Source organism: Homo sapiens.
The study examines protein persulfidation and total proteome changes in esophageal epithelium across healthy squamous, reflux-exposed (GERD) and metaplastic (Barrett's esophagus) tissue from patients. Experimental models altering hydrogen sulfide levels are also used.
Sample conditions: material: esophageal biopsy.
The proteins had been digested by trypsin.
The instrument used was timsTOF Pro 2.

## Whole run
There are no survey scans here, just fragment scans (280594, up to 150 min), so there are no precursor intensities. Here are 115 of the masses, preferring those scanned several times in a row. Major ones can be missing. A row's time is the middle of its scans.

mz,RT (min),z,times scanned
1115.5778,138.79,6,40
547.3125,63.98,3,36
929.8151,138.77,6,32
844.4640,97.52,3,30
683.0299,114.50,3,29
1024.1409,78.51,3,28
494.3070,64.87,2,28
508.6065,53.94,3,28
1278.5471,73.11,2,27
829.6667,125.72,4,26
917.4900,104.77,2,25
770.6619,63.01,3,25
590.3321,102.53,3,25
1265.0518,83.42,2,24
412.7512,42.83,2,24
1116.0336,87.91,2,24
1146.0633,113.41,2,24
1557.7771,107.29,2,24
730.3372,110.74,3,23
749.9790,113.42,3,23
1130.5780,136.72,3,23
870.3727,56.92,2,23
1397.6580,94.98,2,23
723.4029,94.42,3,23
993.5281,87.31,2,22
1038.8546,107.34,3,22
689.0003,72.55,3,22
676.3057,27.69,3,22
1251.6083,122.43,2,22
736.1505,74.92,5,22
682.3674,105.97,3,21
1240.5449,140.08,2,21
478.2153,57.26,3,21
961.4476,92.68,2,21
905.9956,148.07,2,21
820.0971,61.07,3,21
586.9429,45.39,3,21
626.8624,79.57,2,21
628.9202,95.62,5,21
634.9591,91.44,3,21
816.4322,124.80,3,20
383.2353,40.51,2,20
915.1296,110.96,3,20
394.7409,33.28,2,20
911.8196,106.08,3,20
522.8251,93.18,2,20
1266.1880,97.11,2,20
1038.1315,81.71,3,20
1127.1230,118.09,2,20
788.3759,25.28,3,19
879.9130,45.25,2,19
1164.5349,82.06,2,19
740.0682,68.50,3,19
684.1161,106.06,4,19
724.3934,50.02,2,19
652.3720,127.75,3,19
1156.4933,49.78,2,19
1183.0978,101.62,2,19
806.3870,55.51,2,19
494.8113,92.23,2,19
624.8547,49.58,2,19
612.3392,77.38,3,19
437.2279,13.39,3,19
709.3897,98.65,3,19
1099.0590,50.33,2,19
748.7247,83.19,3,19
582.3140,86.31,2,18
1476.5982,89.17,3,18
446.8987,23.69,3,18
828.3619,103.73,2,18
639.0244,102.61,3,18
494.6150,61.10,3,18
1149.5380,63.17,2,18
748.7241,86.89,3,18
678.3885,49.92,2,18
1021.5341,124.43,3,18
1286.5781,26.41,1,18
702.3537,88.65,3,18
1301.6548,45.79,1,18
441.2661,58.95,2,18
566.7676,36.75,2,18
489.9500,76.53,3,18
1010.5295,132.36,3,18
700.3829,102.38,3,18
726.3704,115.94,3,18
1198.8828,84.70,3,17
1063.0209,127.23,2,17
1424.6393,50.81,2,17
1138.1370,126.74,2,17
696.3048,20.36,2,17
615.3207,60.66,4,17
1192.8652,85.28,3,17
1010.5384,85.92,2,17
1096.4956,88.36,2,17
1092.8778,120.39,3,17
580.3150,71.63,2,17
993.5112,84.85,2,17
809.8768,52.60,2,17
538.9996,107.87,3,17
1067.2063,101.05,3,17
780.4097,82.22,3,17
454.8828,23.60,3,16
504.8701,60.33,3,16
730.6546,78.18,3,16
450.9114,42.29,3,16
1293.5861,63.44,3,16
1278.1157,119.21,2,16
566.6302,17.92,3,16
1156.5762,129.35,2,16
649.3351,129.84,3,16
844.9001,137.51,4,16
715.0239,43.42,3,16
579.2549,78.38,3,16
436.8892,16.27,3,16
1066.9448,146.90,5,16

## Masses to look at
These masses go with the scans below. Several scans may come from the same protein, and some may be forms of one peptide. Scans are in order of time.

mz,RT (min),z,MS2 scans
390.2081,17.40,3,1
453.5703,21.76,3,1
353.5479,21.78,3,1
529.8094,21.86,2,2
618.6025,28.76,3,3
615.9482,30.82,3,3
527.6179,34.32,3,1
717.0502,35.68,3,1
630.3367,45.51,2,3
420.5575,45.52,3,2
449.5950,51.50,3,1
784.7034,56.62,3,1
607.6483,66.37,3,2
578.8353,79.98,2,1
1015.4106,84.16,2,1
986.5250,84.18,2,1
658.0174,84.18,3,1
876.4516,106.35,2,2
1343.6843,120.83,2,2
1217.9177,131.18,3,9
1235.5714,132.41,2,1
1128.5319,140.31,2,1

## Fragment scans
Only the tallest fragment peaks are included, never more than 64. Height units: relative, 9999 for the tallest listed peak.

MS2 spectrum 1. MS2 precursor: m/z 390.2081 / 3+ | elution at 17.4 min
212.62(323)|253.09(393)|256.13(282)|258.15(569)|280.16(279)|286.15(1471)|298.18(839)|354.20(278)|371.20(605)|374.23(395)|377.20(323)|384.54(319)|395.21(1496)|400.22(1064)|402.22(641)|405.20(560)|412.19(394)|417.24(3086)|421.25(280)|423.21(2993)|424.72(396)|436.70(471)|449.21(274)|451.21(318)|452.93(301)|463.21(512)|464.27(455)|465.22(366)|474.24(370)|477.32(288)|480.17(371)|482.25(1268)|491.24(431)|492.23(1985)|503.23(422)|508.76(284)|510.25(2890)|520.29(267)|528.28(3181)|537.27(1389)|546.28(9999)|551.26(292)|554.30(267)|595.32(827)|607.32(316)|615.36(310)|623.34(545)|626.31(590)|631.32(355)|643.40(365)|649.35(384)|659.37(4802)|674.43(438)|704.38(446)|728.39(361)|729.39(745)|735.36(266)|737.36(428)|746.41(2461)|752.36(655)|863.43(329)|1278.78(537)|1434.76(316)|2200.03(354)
Best match: REHSLELER [0.99]
Annotation: 258.15: a(2)+; 286.15: b(2)+; 395.21: a(3)+; 400.22: y(3)-NH3+; 405.20: b(3)-H2O+; 417.24: y(3)+; 423.21: b(3)+; 424.72: b(7)-NH3++; 492.23: b(4)-H2O+; 528.28: y(4)-H2O+; 546.28: y(4)+; 659.37: y(5)+; 728.39: y(6)-H2O+; 746.41: y(6)+; 752.36: b(6)+

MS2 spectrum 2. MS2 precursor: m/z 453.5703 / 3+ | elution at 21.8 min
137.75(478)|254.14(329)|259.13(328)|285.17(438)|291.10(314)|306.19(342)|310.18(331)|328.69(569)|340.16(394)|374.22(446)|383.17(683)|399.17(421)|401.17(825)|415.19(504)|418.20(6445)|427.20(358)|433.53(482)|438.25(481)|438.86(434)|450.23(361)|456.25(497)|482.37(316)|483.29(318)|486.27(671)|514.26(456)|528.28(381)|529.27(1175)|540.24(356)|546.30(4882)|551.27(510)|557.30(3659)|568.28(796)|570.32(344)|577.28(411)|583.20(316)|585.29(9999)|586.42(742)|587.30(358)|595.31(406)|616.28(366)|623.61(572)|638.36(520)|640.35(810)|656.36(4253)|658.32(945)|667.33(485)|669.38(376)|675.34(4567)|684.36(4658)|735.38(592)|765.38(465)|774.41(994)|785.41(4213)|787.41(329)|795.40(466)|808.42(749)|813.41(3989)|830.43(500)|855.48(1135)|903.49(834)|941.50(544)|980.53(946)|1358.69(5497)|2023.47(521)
Best match: GLREEVEKGEGR [0.90]
Annotation: 310.18: b(3)-NH3+; 401.17: y(4)-NH3+; 415.19: int(REE); 418.20: y(4)+; 438.25: b(4)-H2O+; 456.25: b(4)+; 514.26: int(REEV); 528.28: y(5)-H2O+; 529.27: y(5)-NH3+; 546.30: y(5)+; 557.30: a(5)+; 585.29: b(5)+; 656.36: a(6)+; 658.32: y(6)-NH3+; 667.33: b(6)-NH3+; 675.34: y(6)+; 684.36: b(6)+; 774.41: y(7)+; 785.41: a(7)+; 795.40: b(7)-H2O+; 813.41: b(7)+; 941.50: b(8)+; 980.53: b(9)-H2O+; 1358.69: prec+

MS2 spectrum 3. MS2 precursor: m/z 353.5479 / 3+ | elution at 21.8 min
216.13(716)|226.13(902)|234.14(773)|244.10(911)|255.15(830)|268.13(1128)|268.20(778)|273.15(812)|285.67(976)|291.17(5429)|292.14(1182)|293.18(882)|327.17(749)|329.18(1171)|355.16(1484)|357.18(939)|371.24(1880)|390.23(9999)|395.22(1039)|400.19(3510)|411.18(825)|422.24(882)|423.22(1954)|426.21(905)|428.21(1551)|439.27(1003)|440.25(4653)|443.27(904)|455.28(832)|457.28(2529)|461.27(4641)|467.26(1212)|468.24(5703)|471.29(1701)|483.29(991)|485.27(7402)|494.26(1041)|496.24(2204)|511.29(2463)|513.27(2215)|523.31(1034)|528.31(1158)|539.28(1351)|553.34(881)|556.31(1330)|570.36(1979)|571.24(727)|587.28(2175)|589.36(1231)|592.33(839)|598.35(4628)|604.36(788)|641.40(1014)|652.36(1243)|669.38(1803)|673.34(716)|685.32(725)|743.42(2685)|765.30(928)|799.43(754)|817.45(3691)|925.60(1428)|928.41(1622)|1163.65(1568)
Best match: IKENLAVGSK [0.90]
Annotation: 216.13: y(2)-H2O+; 234.14: b(4)-H2O++; 273.15: y(3)-H2O+; 291.17: y(3)+; 357.18: int(ENL); 390.23: y(4)+; 443.27: y(5)-H2O+; 461.27: y(5)+; 467.26: b(4)-H2O+; 468.24: b(4)-NH3+; 485.27: b(4)+; 598.35: b(5)+; 652.36: b(6)-NH3+; 669.38: b(6)+; 799.43: y(8)-H2O+; 817.45: y(8)+

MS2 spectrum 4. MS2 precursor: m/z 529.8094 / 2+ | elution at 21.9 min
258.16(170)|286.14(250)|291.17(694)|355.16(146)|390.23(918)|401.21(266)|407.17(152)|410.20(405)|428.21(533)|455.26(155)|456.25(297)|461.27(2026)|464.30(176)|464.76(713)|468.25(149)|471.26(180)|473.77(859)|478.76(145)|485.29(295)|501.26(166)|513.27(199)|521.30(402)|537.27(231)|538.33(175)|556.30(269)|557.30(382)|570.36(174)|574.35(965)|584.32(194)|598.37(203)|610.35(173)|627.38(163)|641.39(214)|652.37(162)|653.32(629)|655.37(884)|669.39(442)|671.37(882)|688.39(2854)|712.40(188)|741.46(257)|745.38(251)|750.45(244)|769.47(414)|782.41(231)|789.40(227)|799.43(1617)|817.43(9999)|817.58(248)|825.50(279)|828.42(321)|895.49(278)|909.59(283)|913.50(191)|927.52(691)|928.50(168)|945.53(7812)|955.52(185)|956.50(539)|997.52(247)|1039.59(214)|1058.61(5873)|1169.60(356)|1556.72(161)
Same neutral mass as scan 3, in a different charge state and at about the same time. Shared peaks include scan 3's b(6)+, y(3)+, y(4)+, y(5)+ and y(8)+.
Best match: IKENLAVGSK [0.99]
Annotation: 291.17: y(3)+; 390.23: y(4)+; 461.27: y(5)+; 464.76: y(9)-NH3++; 468.25: b(4)-NH3+; 521.30: prec-NH3++; 574.35: y(6)+; 641.39: a(6)+; 652.37: b(6)-NH3+; 669.39: b(6)+; 671.37: y(7)-NH3+; 688.39: y(7)+; 750.45: b(7)-H2O+; 799.43: y(8)-H2O+; 817.43: y(8)+; 895.49: b(9)-NH3+; 927.52: y(9)-H2O+; 928.50: y(9)-NH3+; 945.53: y(9)+; 1058.61: prec+

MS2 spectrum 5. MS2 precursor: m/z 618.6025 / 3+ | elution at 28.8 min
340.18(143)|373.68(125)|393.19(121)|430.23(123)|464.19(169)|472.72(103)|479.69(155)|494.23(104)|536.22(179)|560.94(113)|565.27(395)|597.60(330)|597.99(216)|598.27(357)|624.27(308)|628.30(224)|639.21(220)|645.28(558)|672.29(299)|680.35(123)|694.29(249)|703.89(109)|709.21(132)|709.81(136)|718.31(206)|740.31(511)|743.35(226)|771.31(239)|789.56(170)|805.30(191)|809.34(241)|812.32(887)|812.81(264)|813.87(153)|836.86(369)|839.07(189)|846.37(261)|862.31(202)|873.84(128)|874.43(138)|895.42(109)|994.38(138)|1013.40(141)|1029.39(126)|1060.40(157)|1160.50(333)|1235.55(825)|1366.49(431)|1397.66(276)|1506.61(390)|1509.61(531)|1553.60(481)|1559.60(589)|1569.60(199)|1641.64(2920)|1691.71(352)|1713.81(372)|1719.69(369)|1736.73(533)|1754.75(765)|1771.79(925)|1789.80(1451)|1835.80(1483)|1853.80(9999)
Best match: VLSEMREQYEAM(ox)AEK with an aluminium ion in place of three protons (+23.958 Da); the site is not settled [0.30]
Annotation: 494.23: y(4)+; 565.27: y(5)+; 645.28: b(10)++; 672.29: b(11)-NH3++; 812.32: y(13)-H2O++; 812.81: y(13)-NH3++; 1160.50: b(9)+; 1641.64: y(13)+; 1736.73: y(14)-H2O+; 1754.75: y(14)+; 1853.80: prec+

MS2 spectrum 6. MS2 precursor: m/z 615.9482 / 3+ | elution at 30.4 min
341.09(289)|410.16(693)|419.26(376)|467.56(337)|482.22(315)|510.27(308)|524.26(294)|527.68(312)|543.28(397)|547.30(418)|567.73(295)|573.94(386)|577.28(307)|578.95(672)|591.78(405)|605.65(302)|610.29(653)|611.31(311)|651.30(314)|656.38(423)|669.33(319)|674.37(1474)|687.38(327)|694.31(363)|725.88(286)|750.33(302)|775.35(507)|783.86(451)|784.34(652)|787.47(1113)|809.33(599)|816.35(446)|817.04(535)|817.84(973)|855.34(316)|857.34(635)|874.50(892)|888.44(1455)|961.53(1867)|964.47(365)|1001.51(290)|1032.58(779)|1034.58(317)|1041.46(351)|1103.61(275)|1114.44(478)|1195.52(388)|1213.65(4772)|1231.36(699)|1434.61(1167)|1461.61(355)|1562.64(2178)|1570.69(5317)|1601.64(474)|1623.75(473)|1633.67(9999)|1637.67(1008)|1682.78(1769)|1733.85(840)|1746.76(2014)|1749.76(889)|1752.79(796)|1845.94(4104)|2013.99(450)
Best match: VLSEM(ox)REQYEAM(ox)AEK [0.90]
Annotation: 694.31: y(6)+; 750.33: b(12)++; 1570.69: b(13)+; 1633.67: y(13)+; 1746.76: y(14)+

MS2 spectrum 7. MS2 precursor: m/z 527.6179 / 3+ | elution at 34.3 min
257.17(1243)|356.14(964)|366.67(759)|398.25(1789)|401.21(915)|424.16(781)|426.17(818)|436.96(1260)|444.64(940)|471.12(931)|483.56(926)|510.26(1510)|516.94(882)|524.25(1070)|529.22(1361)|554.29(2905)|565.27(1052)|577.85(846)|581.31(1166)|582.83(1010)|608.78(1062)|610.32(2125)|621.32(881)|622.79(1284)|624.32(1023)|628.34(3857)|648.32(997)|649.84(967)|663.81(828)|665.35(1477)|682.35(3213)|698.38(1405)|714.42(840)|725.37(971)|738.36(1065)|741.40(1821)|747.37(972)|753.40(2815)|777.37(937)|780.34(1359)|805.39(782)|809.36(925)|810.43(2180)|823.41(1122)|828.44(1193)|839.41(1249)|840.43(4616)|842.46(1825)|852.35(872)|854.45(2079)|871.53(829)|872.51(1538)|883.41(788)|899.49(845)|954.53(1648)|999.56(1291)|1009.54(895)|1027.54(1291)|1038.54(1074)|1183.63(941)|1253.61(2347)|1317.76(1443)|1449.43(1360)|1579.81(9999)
Best match: RQLETLSAQHLER [0.99]
Annotation: 257.17: a(2)+; 398.25: b(3)+; 510.26: b(4)-NH3+; 610.32: b(5)-H2O+; 628.34: b(5)+; 682.35: y(5)+; 753.40: y(6)+; 810.43: b(7)-H2O+; 823.41: y(7)-NH3+; 828.44: b(7)+; 840.43: y(7)+; 899.49: b(8)+; 1009.54: b(9)-H2O+; 1027.54: b(9)+; 1183.63: y(10)+

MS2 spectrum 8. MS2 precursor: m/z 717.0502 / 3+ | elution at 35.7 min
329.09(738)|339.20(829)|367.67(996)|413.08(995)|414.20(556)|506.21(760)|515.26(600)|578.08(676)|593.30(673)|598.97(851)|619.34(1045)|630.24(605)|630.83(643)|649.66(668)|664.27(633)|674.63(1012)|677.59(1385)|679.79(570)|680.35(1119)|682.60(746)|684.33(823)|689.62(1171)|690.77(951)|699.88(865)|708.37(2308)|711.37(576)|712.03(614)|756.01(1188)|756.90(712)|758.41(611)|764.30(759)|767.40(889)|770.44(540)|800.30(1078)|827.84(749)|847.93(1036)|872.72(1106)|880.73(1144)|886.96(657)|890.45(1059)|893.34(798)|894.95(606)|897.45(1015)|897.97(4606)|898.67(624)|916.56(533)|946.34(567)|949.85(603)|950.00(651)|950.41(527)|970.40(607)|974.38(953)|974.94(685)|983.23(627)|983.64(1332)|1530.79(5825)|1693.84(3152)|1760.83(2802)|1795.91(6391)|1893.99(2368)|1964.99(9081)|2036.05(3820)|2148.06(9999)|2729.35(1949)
Best match: LAAVTYN(deam)GVDNNKNKGQLTK [0.80]; alternatively LAAVTYNGVDNN(deam)KNKGQLTK [0.10]; alternatively LAAVTYNGVDN(deam)NKNKGQLTK [0.05]
The doubt is over which residue is modified.
Annotation, assuming the first: 619.34: b(6)+; 699.88: y(13)-NH3++; 708.37: y(13)++; 711.37: prec-NH3+++; 756.90: y(14)-H2O++; 770.44: y(7)-H2O+; 890.45: b(9)+; 894.95: b(17)++; 897.97: y(16)++; 916.56: y(8)+; 1530.79: y(14)+; 1693.84: y(15)+; 1893.99: y(17)+; 1964.99: y(18)+; 2036.05: y(19)+

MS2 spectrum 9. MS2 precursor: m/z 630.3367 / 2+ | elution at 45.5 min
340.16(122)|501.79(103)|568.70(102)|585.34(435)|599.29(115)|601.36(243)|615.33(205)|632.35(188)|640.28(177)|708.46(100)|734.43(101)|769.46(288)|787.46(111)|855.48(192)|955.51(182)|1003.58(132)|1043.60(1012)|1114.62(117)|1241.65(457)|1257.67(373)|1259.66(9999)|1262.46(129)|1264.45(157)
Best match: SEAGEALSALRR [0.60]
Annotation: 585.34: y(5)-NH3+; 640.28: b(7)-H2O+; 769.46: y(7)-NH3+; 1043.60: y(10)+; 1259.66: prec+

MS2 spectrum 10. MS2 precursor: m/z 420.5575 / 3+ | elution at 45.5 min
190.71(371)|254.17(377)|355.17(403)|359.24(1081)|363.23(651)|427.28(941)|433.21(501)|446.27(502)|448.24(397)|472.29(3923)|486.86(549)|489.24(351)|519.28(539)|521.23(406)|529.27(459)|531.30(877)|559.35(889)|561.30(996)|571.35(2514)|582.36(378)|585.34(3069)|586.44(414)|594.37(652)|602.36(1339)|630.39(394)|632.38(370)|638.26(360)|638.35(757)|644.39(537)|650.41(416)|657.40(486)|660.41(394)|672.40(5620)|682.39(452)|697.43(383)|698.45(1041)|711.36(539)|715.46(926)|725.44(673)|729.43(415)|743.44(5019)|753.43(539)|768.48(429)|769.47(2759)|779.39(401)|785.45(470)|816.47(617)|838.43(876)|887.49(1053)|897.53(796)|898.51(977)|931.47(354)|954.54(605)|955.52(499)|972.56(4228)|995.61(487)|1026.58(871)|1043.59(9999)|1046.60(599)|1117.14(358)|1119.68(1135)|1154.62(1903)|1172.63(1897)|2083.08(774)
Best match: SEAGEALSALRR [0.90]
Annotation: 585.34: y(5)-NH3+; 715.46: y(6)+; 768.48: y(7)-H2O+; 769.47: y(7)-NH3+; 898.51: y(8)-NH3+; 954.54: y(9)-H2O+; 955.52: y(9)-NH3+; 972.56: y(9)+; 1026.58: y(10)-NH3+; 1043.59: y(10)+; 1154.62: y(11)-H2O+; 1172.63: y(11)+

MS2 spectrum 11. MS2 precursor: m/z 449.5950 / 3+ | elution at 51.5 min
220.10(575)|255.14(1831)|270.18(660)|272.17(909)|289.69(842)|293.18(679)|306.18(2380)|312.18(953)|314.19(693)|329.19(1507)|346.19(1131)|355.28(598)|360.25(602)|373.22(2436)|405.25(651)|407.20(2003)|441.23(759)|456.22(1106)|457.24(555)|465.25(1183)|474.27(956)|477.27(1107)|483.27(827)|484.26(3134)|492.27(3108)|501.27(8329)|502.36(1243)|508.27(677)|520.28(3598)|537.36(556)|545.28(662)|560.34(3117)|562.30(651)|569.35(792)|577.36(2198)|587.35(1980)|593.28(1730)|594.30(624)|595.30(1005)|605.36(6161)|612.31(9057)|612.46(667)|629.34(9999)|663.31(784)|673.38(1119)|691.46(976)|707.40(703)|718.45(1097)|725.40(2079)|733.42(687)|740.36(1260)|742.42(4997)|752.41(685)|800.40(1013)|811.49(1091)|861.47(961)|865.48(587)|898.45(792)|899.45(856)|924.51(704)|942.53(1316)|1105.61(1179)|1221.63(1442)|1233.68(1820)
Best match: LKYSILQQTPR [0.99]
Annotation: 255.14: y(2)-NH3+; 272.17: y(2)+; 373.22: y(3)+; 405.25: b(3)+; 474.27: b(4)-H2O+; 477.27: int(YSIL); 483.27: y(4)-H2O+; 484.26: y(4)-NH3+; 492.27: b(4)+; 501.27: y(4)+; 587.35: b(5)-H2O+; 605.36: b(5)+; 612.31: y(5)-NH3+; 629.34: y(5)+; 718.45: b(6)+; 725.40: y(6)-NH3+; 742.42: y(6)+; 924.51: y(8)-H2O+; 942.53: y(8)+; 1105.61: y(9)+; 1233.68: y(10)+

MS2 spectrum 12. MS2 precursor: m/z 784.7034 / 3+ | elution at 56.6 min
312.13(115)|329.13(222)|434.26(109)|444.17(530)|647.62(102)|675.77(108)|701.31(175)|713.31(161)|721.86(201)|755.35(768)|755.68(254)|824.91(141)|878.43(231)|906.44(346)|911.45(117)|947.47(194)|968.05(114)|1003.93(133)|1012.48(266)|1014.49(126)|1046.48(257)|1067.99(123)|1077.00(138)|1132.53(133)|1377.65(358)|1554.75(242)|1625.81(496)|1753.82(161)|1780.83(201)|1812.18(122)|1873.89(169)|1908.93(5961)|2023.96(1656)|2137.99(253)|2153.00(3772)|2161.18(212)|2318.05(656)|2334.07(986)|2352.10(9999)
Best match: AQEDPGEALHSALSDRDEAVNK [0.90]
Annotation: 444.17: b(4)+; 906.44: y(17)++; 1012.48: y(19)++; 1046.48: b(20)++; 1067.99: y(20)-H2O++; 1077.00: y(20)++; 1625.81: y(15)+; 1908.93: y(18)+; 2023.96: y(19)+; 2153.00: y(20)+; 2352.10: prec+

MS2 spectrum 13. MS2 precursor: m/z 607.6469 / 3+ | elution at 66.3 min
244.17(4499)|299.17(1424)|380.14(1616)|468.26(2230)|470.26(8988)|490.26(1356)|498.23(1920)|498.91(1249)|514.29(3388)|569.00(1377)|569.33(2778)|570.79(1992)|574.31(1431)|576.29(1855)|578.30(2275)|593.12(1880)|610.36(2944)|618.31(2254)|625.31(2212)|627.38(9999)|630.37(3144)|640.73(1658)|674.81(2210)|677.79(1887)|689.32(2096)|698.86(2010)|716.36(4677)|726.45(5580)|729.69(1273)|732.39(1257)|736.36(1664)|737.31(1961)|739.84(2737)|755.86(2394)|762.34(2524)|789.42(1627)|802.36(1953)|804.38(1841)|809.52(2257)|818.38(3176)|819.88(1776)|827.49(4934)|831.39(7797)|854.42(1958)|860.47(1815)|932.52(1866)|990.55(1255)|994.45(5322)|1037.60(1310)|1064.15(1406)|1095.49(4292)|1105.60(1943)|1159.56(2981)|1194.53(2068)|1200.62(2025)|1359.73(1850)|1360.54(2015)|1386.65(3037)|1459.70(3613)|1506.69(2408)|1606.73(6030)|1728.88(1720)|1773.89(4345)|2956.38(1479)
Best match: KGINTLVTYDM(ox)VPEPK [0.99]
Annotation: 244.17: y(2)+; 380.14: int(TYD); 470.26: y(4)+; 514.29: b(5)+; 569.33: y(5)+; 610.36: b(6)-NH3+; 618.31: b(11)-NH3++; 627.38: b(6)+; 716.36: y(6)+; 726.45: b(7)+; 827.49: b(8)+; 831.39: y(7)+; 990.55: b(9)+; 994.45: y(8)+; 1095.49: y(9)+; 1105.60: b(10)+

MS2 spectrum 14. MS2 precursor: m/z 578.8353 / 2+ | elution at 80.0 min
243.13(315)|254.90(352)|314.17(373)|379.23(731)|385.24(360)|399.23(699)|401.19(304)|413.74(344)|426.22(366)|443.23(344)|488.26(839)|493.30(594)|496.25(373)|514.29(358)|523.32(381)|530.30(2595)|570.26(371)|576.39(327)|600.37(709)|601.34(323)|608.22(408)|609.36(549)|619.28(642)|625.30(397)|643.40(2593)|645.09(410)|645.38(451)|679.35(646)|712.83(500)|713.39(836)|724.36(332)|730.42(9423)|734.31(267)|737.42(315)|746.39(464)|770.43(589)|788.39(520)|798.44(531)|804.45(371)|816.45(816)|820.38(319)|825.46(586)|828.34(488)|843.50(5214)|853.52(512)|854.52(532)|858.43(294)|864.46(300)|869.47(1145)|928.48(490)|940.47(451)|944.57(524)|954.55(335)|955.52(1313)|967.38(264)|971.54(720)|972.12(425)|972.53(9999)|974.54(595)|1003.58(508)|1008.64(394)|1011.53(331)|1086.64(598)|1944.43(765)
Best match: ALELSLQLNR [0.99]
Annotation: 243.13: int(LE); 314.17: b(3)+; 413.74: y(7)-NH3++; 514.29: b(5)+; 530.30: y(4)+; 609.36: b(6)-H2O+; 643.40: y(5)+; 713.39: y(6)-NH3+; 730.42: y(6)+; 737.42: b(7)-H2O+; 843.50: y(7)+; 954.55: y(8)-H2O+; 955.52: y(8)-NH3+; 972.53: y(8)+

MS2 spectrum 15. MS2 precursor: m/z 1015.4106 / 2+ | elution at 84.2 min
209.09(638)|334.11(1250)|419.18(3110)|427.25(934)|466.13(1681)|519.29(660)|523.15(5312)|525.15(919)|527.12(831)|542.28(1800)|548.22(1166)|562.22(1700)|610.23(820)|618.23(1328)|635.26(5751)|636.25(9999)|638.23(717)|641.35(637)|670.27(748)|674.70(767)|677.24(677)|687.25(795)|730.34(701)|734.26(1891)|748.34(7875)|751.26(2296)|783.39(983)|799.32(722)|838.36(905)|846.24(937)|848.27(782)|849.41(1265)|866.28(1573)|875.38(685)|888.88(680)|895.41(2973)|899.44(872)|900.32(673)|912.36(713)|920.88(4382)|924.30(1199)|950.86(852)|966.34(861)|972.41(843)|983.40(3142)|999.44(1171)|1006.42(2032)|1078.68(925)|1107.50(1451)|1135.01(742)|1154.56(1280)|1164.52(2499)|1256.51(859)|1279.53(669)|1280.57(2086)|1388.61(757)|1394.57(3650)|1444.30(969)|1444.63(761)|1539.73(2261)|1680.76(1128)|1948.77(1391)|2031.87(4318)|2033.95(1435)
Best match: (ac)-M(ox)M(ox)EGLDDGPDFLSEEDR [0.90]
Annotation: 419.18: y(3)+; 466.13: b(3)+; 523.15: b(4)+; 548.22: y(4)+; 618.23: b(5)-H2O+; 635.26: y(5)+; 730.34: y(6)-H2O+; 748.34: y(6)+; 751.26: b(6)+; 838.36: y(15)-H2O++; 848.27: b(7)-H2O+; 866.28: b(7)+; 888.88: y(16)-CH4SO++; 895.41: y(7)+; 912.36: y(16)-NH3++; 920.88: y(16)++; 983.40: prec-CH4SO++; 1107.50: y(9)+; 1164.52: y(10)+; 1279.53: y(11)+; 1394.57: y(12)+

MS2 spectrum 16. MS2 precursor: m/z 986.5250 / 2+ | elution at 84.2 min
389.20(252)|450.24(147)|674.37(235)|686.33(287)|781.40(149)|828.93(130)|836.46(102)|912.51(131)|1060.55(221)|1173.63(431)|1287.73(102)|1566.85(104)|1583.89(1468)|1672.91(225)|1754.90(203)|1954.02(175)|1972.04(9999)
Best match: TSLSPAEILEEKEVEVAK [0.90]
Annotation: 389.20: b(4)+; 674.37: y(6)+; 686.33: b(7)+; 781.40: b(8)-H2O+; 912.51: b(9)+; 1060.55: y(9)+; 1173.63: y(10)+; 1566.85: y(14)-NH3+; 1754.90: b(16)+; 1972.04: prec+

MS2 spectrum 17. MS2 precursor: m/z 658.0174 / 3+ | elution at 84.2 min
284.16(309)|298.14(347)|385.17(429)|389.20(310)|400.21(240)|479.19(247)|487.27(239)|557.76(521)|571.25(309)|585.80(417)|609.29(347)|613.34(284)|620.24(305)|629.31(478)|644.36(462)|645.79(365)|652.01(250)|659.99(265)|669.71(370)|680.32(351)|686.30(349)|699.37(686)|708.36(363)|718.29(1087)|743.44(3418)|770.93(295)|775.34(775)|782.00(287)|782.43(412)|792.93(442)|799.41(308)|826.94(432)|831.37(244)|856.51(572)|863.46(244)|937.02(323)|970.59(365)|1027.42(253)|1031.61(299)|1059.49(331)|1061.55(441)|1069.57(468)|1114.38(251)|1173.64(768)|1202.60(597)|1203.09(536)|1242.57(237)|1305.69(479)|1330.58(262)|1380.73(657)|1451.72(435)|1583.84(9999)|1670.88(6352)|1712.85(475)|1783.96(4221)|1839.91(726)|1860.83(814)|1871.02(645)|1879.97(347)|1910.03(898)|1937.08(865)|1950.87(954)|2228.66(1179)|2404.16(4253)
Best match: TSLSPAEILEEKEVEVAK [0.90]
Annotation: 284.16: b(3)-H2O+; 385.17: int(SPAE); 389.20: b(4)+; 652.01: prec-H2O+++; 699.37: y(12)-H2O++; 799.41: b(8)+; 826.94: y(15)-H2O++; 1173.64: y(10)+; 1583.84: y(14)+; 1670.88: y(15)+; 1783.96: y(16)+; 1871.02: y(17)+

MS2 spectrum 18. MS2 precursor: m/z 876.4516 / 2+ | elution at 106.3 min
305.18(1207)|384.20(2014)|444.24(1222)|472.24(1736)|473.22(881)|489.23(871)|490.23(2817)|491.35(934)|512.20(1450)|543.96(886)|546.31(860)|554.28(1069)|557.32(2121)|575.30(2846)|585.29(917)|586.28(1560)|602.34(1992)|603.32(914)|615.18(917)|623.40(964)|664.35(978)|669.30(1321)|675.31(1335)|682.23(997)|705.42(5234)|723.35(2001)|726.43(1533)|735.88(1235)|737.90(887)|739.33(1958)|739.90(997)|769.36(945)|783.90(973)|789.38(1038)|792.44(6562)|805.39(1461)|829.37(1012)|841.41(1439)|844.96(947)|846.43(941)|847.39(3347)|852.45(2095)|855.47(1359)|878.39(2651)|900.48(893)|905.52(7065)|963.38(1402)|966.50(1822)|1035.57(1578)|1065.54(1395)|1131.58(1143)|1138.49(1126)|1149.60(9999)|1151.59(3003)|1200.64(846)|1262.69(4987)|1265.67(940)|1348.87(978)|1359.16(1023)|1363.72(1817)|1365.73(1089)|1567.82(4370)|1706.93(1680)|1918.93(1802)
Best match: GW(diox)ITIDEISGSIITSK [0.40]
Annotation: 490.23: b(4)+; 575.30: y(11)++; 585.29: b(5)-H2O+; 603.32: b(5)+; 705.42: y(7)+; 792.44: y(8)+; 829.37: b(7)-H2O+; 847.39: b(7)+; 905.52: y(9)+; 1131.58: y(11)-H2O+; 1149.60: y(11)+; 1262.69: y(12)+; 1363.72: y(13)+

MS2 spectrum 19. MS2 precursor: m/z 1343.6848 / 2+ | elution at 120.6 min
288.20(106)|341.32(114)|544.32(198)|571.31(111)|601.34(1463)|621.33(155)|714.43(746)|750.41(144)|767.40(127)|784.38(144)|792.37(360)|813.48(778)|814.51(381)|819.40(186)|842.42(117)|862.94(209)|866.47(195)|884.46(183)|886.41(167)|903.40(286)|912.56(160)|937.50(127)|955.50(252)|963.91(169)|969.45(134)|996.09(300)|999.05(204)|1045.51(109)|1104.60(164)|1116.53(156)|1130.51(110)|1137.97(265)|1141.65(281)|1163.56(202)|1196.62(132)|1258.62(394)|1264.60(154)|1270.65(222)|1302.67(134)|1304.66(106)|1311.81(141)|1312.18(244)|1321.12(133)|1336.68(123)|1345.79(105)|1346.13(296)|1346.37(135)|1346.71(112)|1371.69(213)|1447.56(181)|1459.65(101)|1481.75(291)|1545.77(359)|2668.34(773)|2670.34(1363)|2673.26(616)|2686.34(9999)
Best match: VALTQELEAWQDDM(ox)QVVIGQQLR [0.99]
Annotation: 288.20: y(2)+; 544.32: y(4)+; 601.34: y(5)+; 714.43: y(6)+; 813.48: y(7)+; 866.47: b(8)-H2O+; 884.46: b(8)+; 912.56: y(8)+; 937.50: b(9)-H2O+; 955.50: b(9)+; 1258.62: y(21)++; 1302.67: y(11)+; 1481.75: y(13)-CH4SO+; 1545.77: y(13)+; 2686.34: prec+

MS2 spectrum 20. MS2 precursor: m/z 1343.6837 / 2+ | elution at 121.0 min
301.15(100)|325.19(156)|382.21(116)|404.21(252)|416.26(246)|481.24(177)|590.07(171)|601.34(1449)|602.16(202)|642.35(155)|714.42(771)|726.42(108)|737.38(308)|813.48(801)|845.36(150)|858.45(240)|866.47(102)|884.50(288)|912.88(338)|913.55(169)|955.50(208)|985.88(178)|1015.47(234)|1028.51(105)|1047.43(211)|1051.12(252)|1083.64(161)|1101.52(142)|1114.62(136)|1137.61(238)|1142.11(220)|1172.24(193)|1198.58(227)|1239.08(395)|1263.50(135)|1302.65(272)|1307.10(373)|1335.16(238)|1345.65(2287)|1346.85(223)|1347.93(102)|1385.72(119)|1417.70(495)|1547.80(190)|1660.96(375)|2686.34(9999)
Same precursor as scan 19 and at about the same time. The peaks in common include scan 19's b(9)+, y(5)+, y(6)+ and y(7)+.
Best match: VALTQELEAWQDDM(ox)QVVIGQQLR [0.90]
Annotation: 416.26: y(3)+; 601.34: y(5)+; 714.42: y(6)+; 813.48: y(7)+; 955.50: b(9)+; 1335.16: prec-NH3++; 1417.70: y(12)+; 2686.34: prec+

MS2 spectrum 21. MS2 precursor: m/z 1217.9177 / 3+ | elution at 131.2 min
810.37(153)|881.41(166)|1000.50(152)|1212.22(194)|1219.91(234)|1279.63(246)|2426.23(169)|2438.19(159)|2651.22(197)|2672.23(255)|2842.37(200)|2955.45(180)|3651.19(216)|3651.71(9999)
Best match: M(ox)GYTDILAVDPDEPVHGAPFYFSLPNTSPEISR [0.60]
Annotation: 810.37: b(7)+; 881.41: b(8)+; 1000.50: y(9)+; 2842.37: y(26)+; 2955.45: y(27)+; 3651.71: prec+

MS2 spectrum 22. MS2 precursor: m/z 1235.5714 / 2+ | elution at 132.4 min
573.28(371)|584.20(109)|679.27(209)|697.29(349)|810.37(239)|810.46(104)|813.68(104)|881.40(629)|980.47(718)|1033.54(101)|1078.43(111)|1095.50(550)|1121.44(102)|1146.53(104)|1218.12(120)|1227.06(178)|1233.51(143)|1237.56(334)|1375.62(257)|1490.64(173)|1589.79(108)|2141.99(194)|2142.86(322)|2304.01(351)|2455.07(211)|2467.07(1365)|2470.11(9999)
Best match: M(ox)GYTDILAVDPDEPVHGAPFYF [0.90]
Annotation: 573.28: y(4)+; 584.20: b(5)+; 679.27: b(6)-H2O+; 697.29: b(6)+; 810.37: b(7)+; 881.40: b(8)+; 980.47: b(9)+; 1095.50: b(10)+; 1227.06: prec-NH3++; 1375.62: y(12)+; 1490.64: y(13)+; 2141.99: b(20)+; 2470.11: prec+

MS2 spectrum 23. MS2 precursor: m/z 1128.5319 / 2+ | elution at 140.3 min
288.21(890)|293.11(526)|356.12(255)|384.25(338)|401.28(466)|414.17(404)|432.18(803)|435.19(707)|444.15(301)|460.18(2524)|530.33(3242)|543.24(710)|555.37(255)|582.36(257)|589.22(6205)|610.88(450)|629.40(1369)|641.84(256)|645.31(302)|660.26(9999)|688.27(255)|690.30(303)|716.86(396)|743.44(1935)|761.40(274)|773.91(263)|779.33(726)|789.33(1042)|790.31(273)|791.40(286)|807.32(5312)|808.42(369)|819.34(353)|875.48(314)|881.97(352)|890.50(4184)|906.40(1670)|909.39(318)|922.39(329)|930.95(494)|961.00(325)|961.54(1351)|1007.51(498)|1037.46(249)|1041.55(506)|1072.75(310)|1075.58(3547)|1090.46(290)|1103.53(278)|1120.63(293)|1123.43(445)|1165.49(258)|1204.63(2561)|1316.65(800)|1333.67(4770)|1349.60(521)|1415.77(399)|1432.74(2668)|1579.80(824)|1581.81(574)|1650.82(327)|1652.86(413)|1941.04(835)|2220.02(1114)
Best match: QNAYEAFVEENAFNVEILR [0.90]
Annotation: 288.21: y(2)+; 293.11: int(YE); 435.19: int(AYEA); 460.18: b(4)-NH3+; 530.33: y(4)+; 589.22: b(5)-NH3+; 629.40: y(5)+; 660.26: b(6)-NH3+; 716.86: y(12)++; 743.44: y(6)+; 807.32: b(7)-NH3+; 890.50: y(7)+; 906.40: b(8)-NH3+; 961.54: y(8)+; 1007.51: y(17)++; 1075.58: y(9)+; 1204.63: y(10)+; 1316.65: y(11)-NH3+; 1333.67: y(11)+; 1432.74: y(12)+; 1579.80: y(13)+; 1650.82: y(14)+

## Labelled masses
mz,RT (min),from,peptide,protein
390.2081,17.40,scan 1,REHSLELER,BICDL2
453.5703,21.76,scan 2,GLREEVEKGEGR,BICDL2
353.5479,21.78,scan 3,IKENLAVGSK,"DSC3, a contaminant"
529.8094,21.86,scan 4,IKENLAVGSK,"DSC3, a contaminant"
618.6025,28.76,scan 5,"VLSEMREQYEAM(ox)AEK plus an aluminium ion in place of three protons (+23.958 Da), site not determined (only a guess)",-
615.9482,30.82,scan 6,VLSEM(ox)REQYEAM(ox)AEK,-
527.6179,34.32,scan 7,RQLETLSAQHLER,BICDL2
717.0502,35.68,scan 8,LAAVTYN(deam)GVDNNKNKGQLTK (site uncertain),SEPTIN7
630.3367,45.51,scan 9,SEAGEALSALRR (uncertain),"BICDL2, if the peptide is right"
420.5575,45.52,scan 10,SEAGEALSALRR,BICDL2
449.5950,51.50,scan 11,LKYSILQQTPR,"DSC3, a contaminant"
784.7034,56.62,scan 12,AQEDPGEALHSALSDRDEAVNK,BICDL2
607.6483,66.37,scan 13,KGINTLVTYDM(ox)VPEPK,COX5A
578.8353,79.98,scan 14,ALELSLQLNR,BICDL2
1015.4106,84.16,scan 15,(ac)-M(ox)M(ox)EGLDDGPDFLSEEDR,SNX6
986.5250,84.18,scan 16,TSLSPAEILEEKEVEVAK,BICDL2
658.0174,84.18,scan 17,TSLSPAEILEEKEVEVAK,BICDL2
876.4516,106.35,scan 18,GW(diox)ITIDEISGSIITSK (only a guess),"DSC3, a contaminant, if the peptide is right"
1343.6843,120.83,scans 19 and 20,VALTQELEAWQDDM(ox)QVVIGQQLR,BICDL2
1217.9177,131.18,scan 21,M(ox)GYTDILAVDPDEPVHGAPFYFSLPNTSPEISR (uncertain),"DSC3, a contaminant, if the peptide is right"
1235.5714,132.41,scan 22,M(ox)GYTDILAVDPDEPVHGAPFYF,"DSC3, a contaminant"
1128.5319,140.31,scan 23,QNAYEAFVEENAFNVEILR,"DSC3, a contaminant"

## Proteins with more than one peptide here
- Scans 1, 2, 7, 10, 12, 14, 16, 17, 19 and 20: 8 peptides of BICD family-like cargo adapter 2 (BICDL2, A1A5D9). These scans cover residues 80-92, 222-233, 249-257, 260-271, 348-365, 392-423 and 443-465 of its 508 residues. Scan 9 may belong here too.
- Scans 3, 4, 11, 22 and 23: 4 peptides of Desmocollin-3 (DSC3, Q14574), a common contaminant. These scans cover residues 280-290, 357-375, 480-489 and 589-610 of its 896 residues. Scans 18 and 21 may belong here too.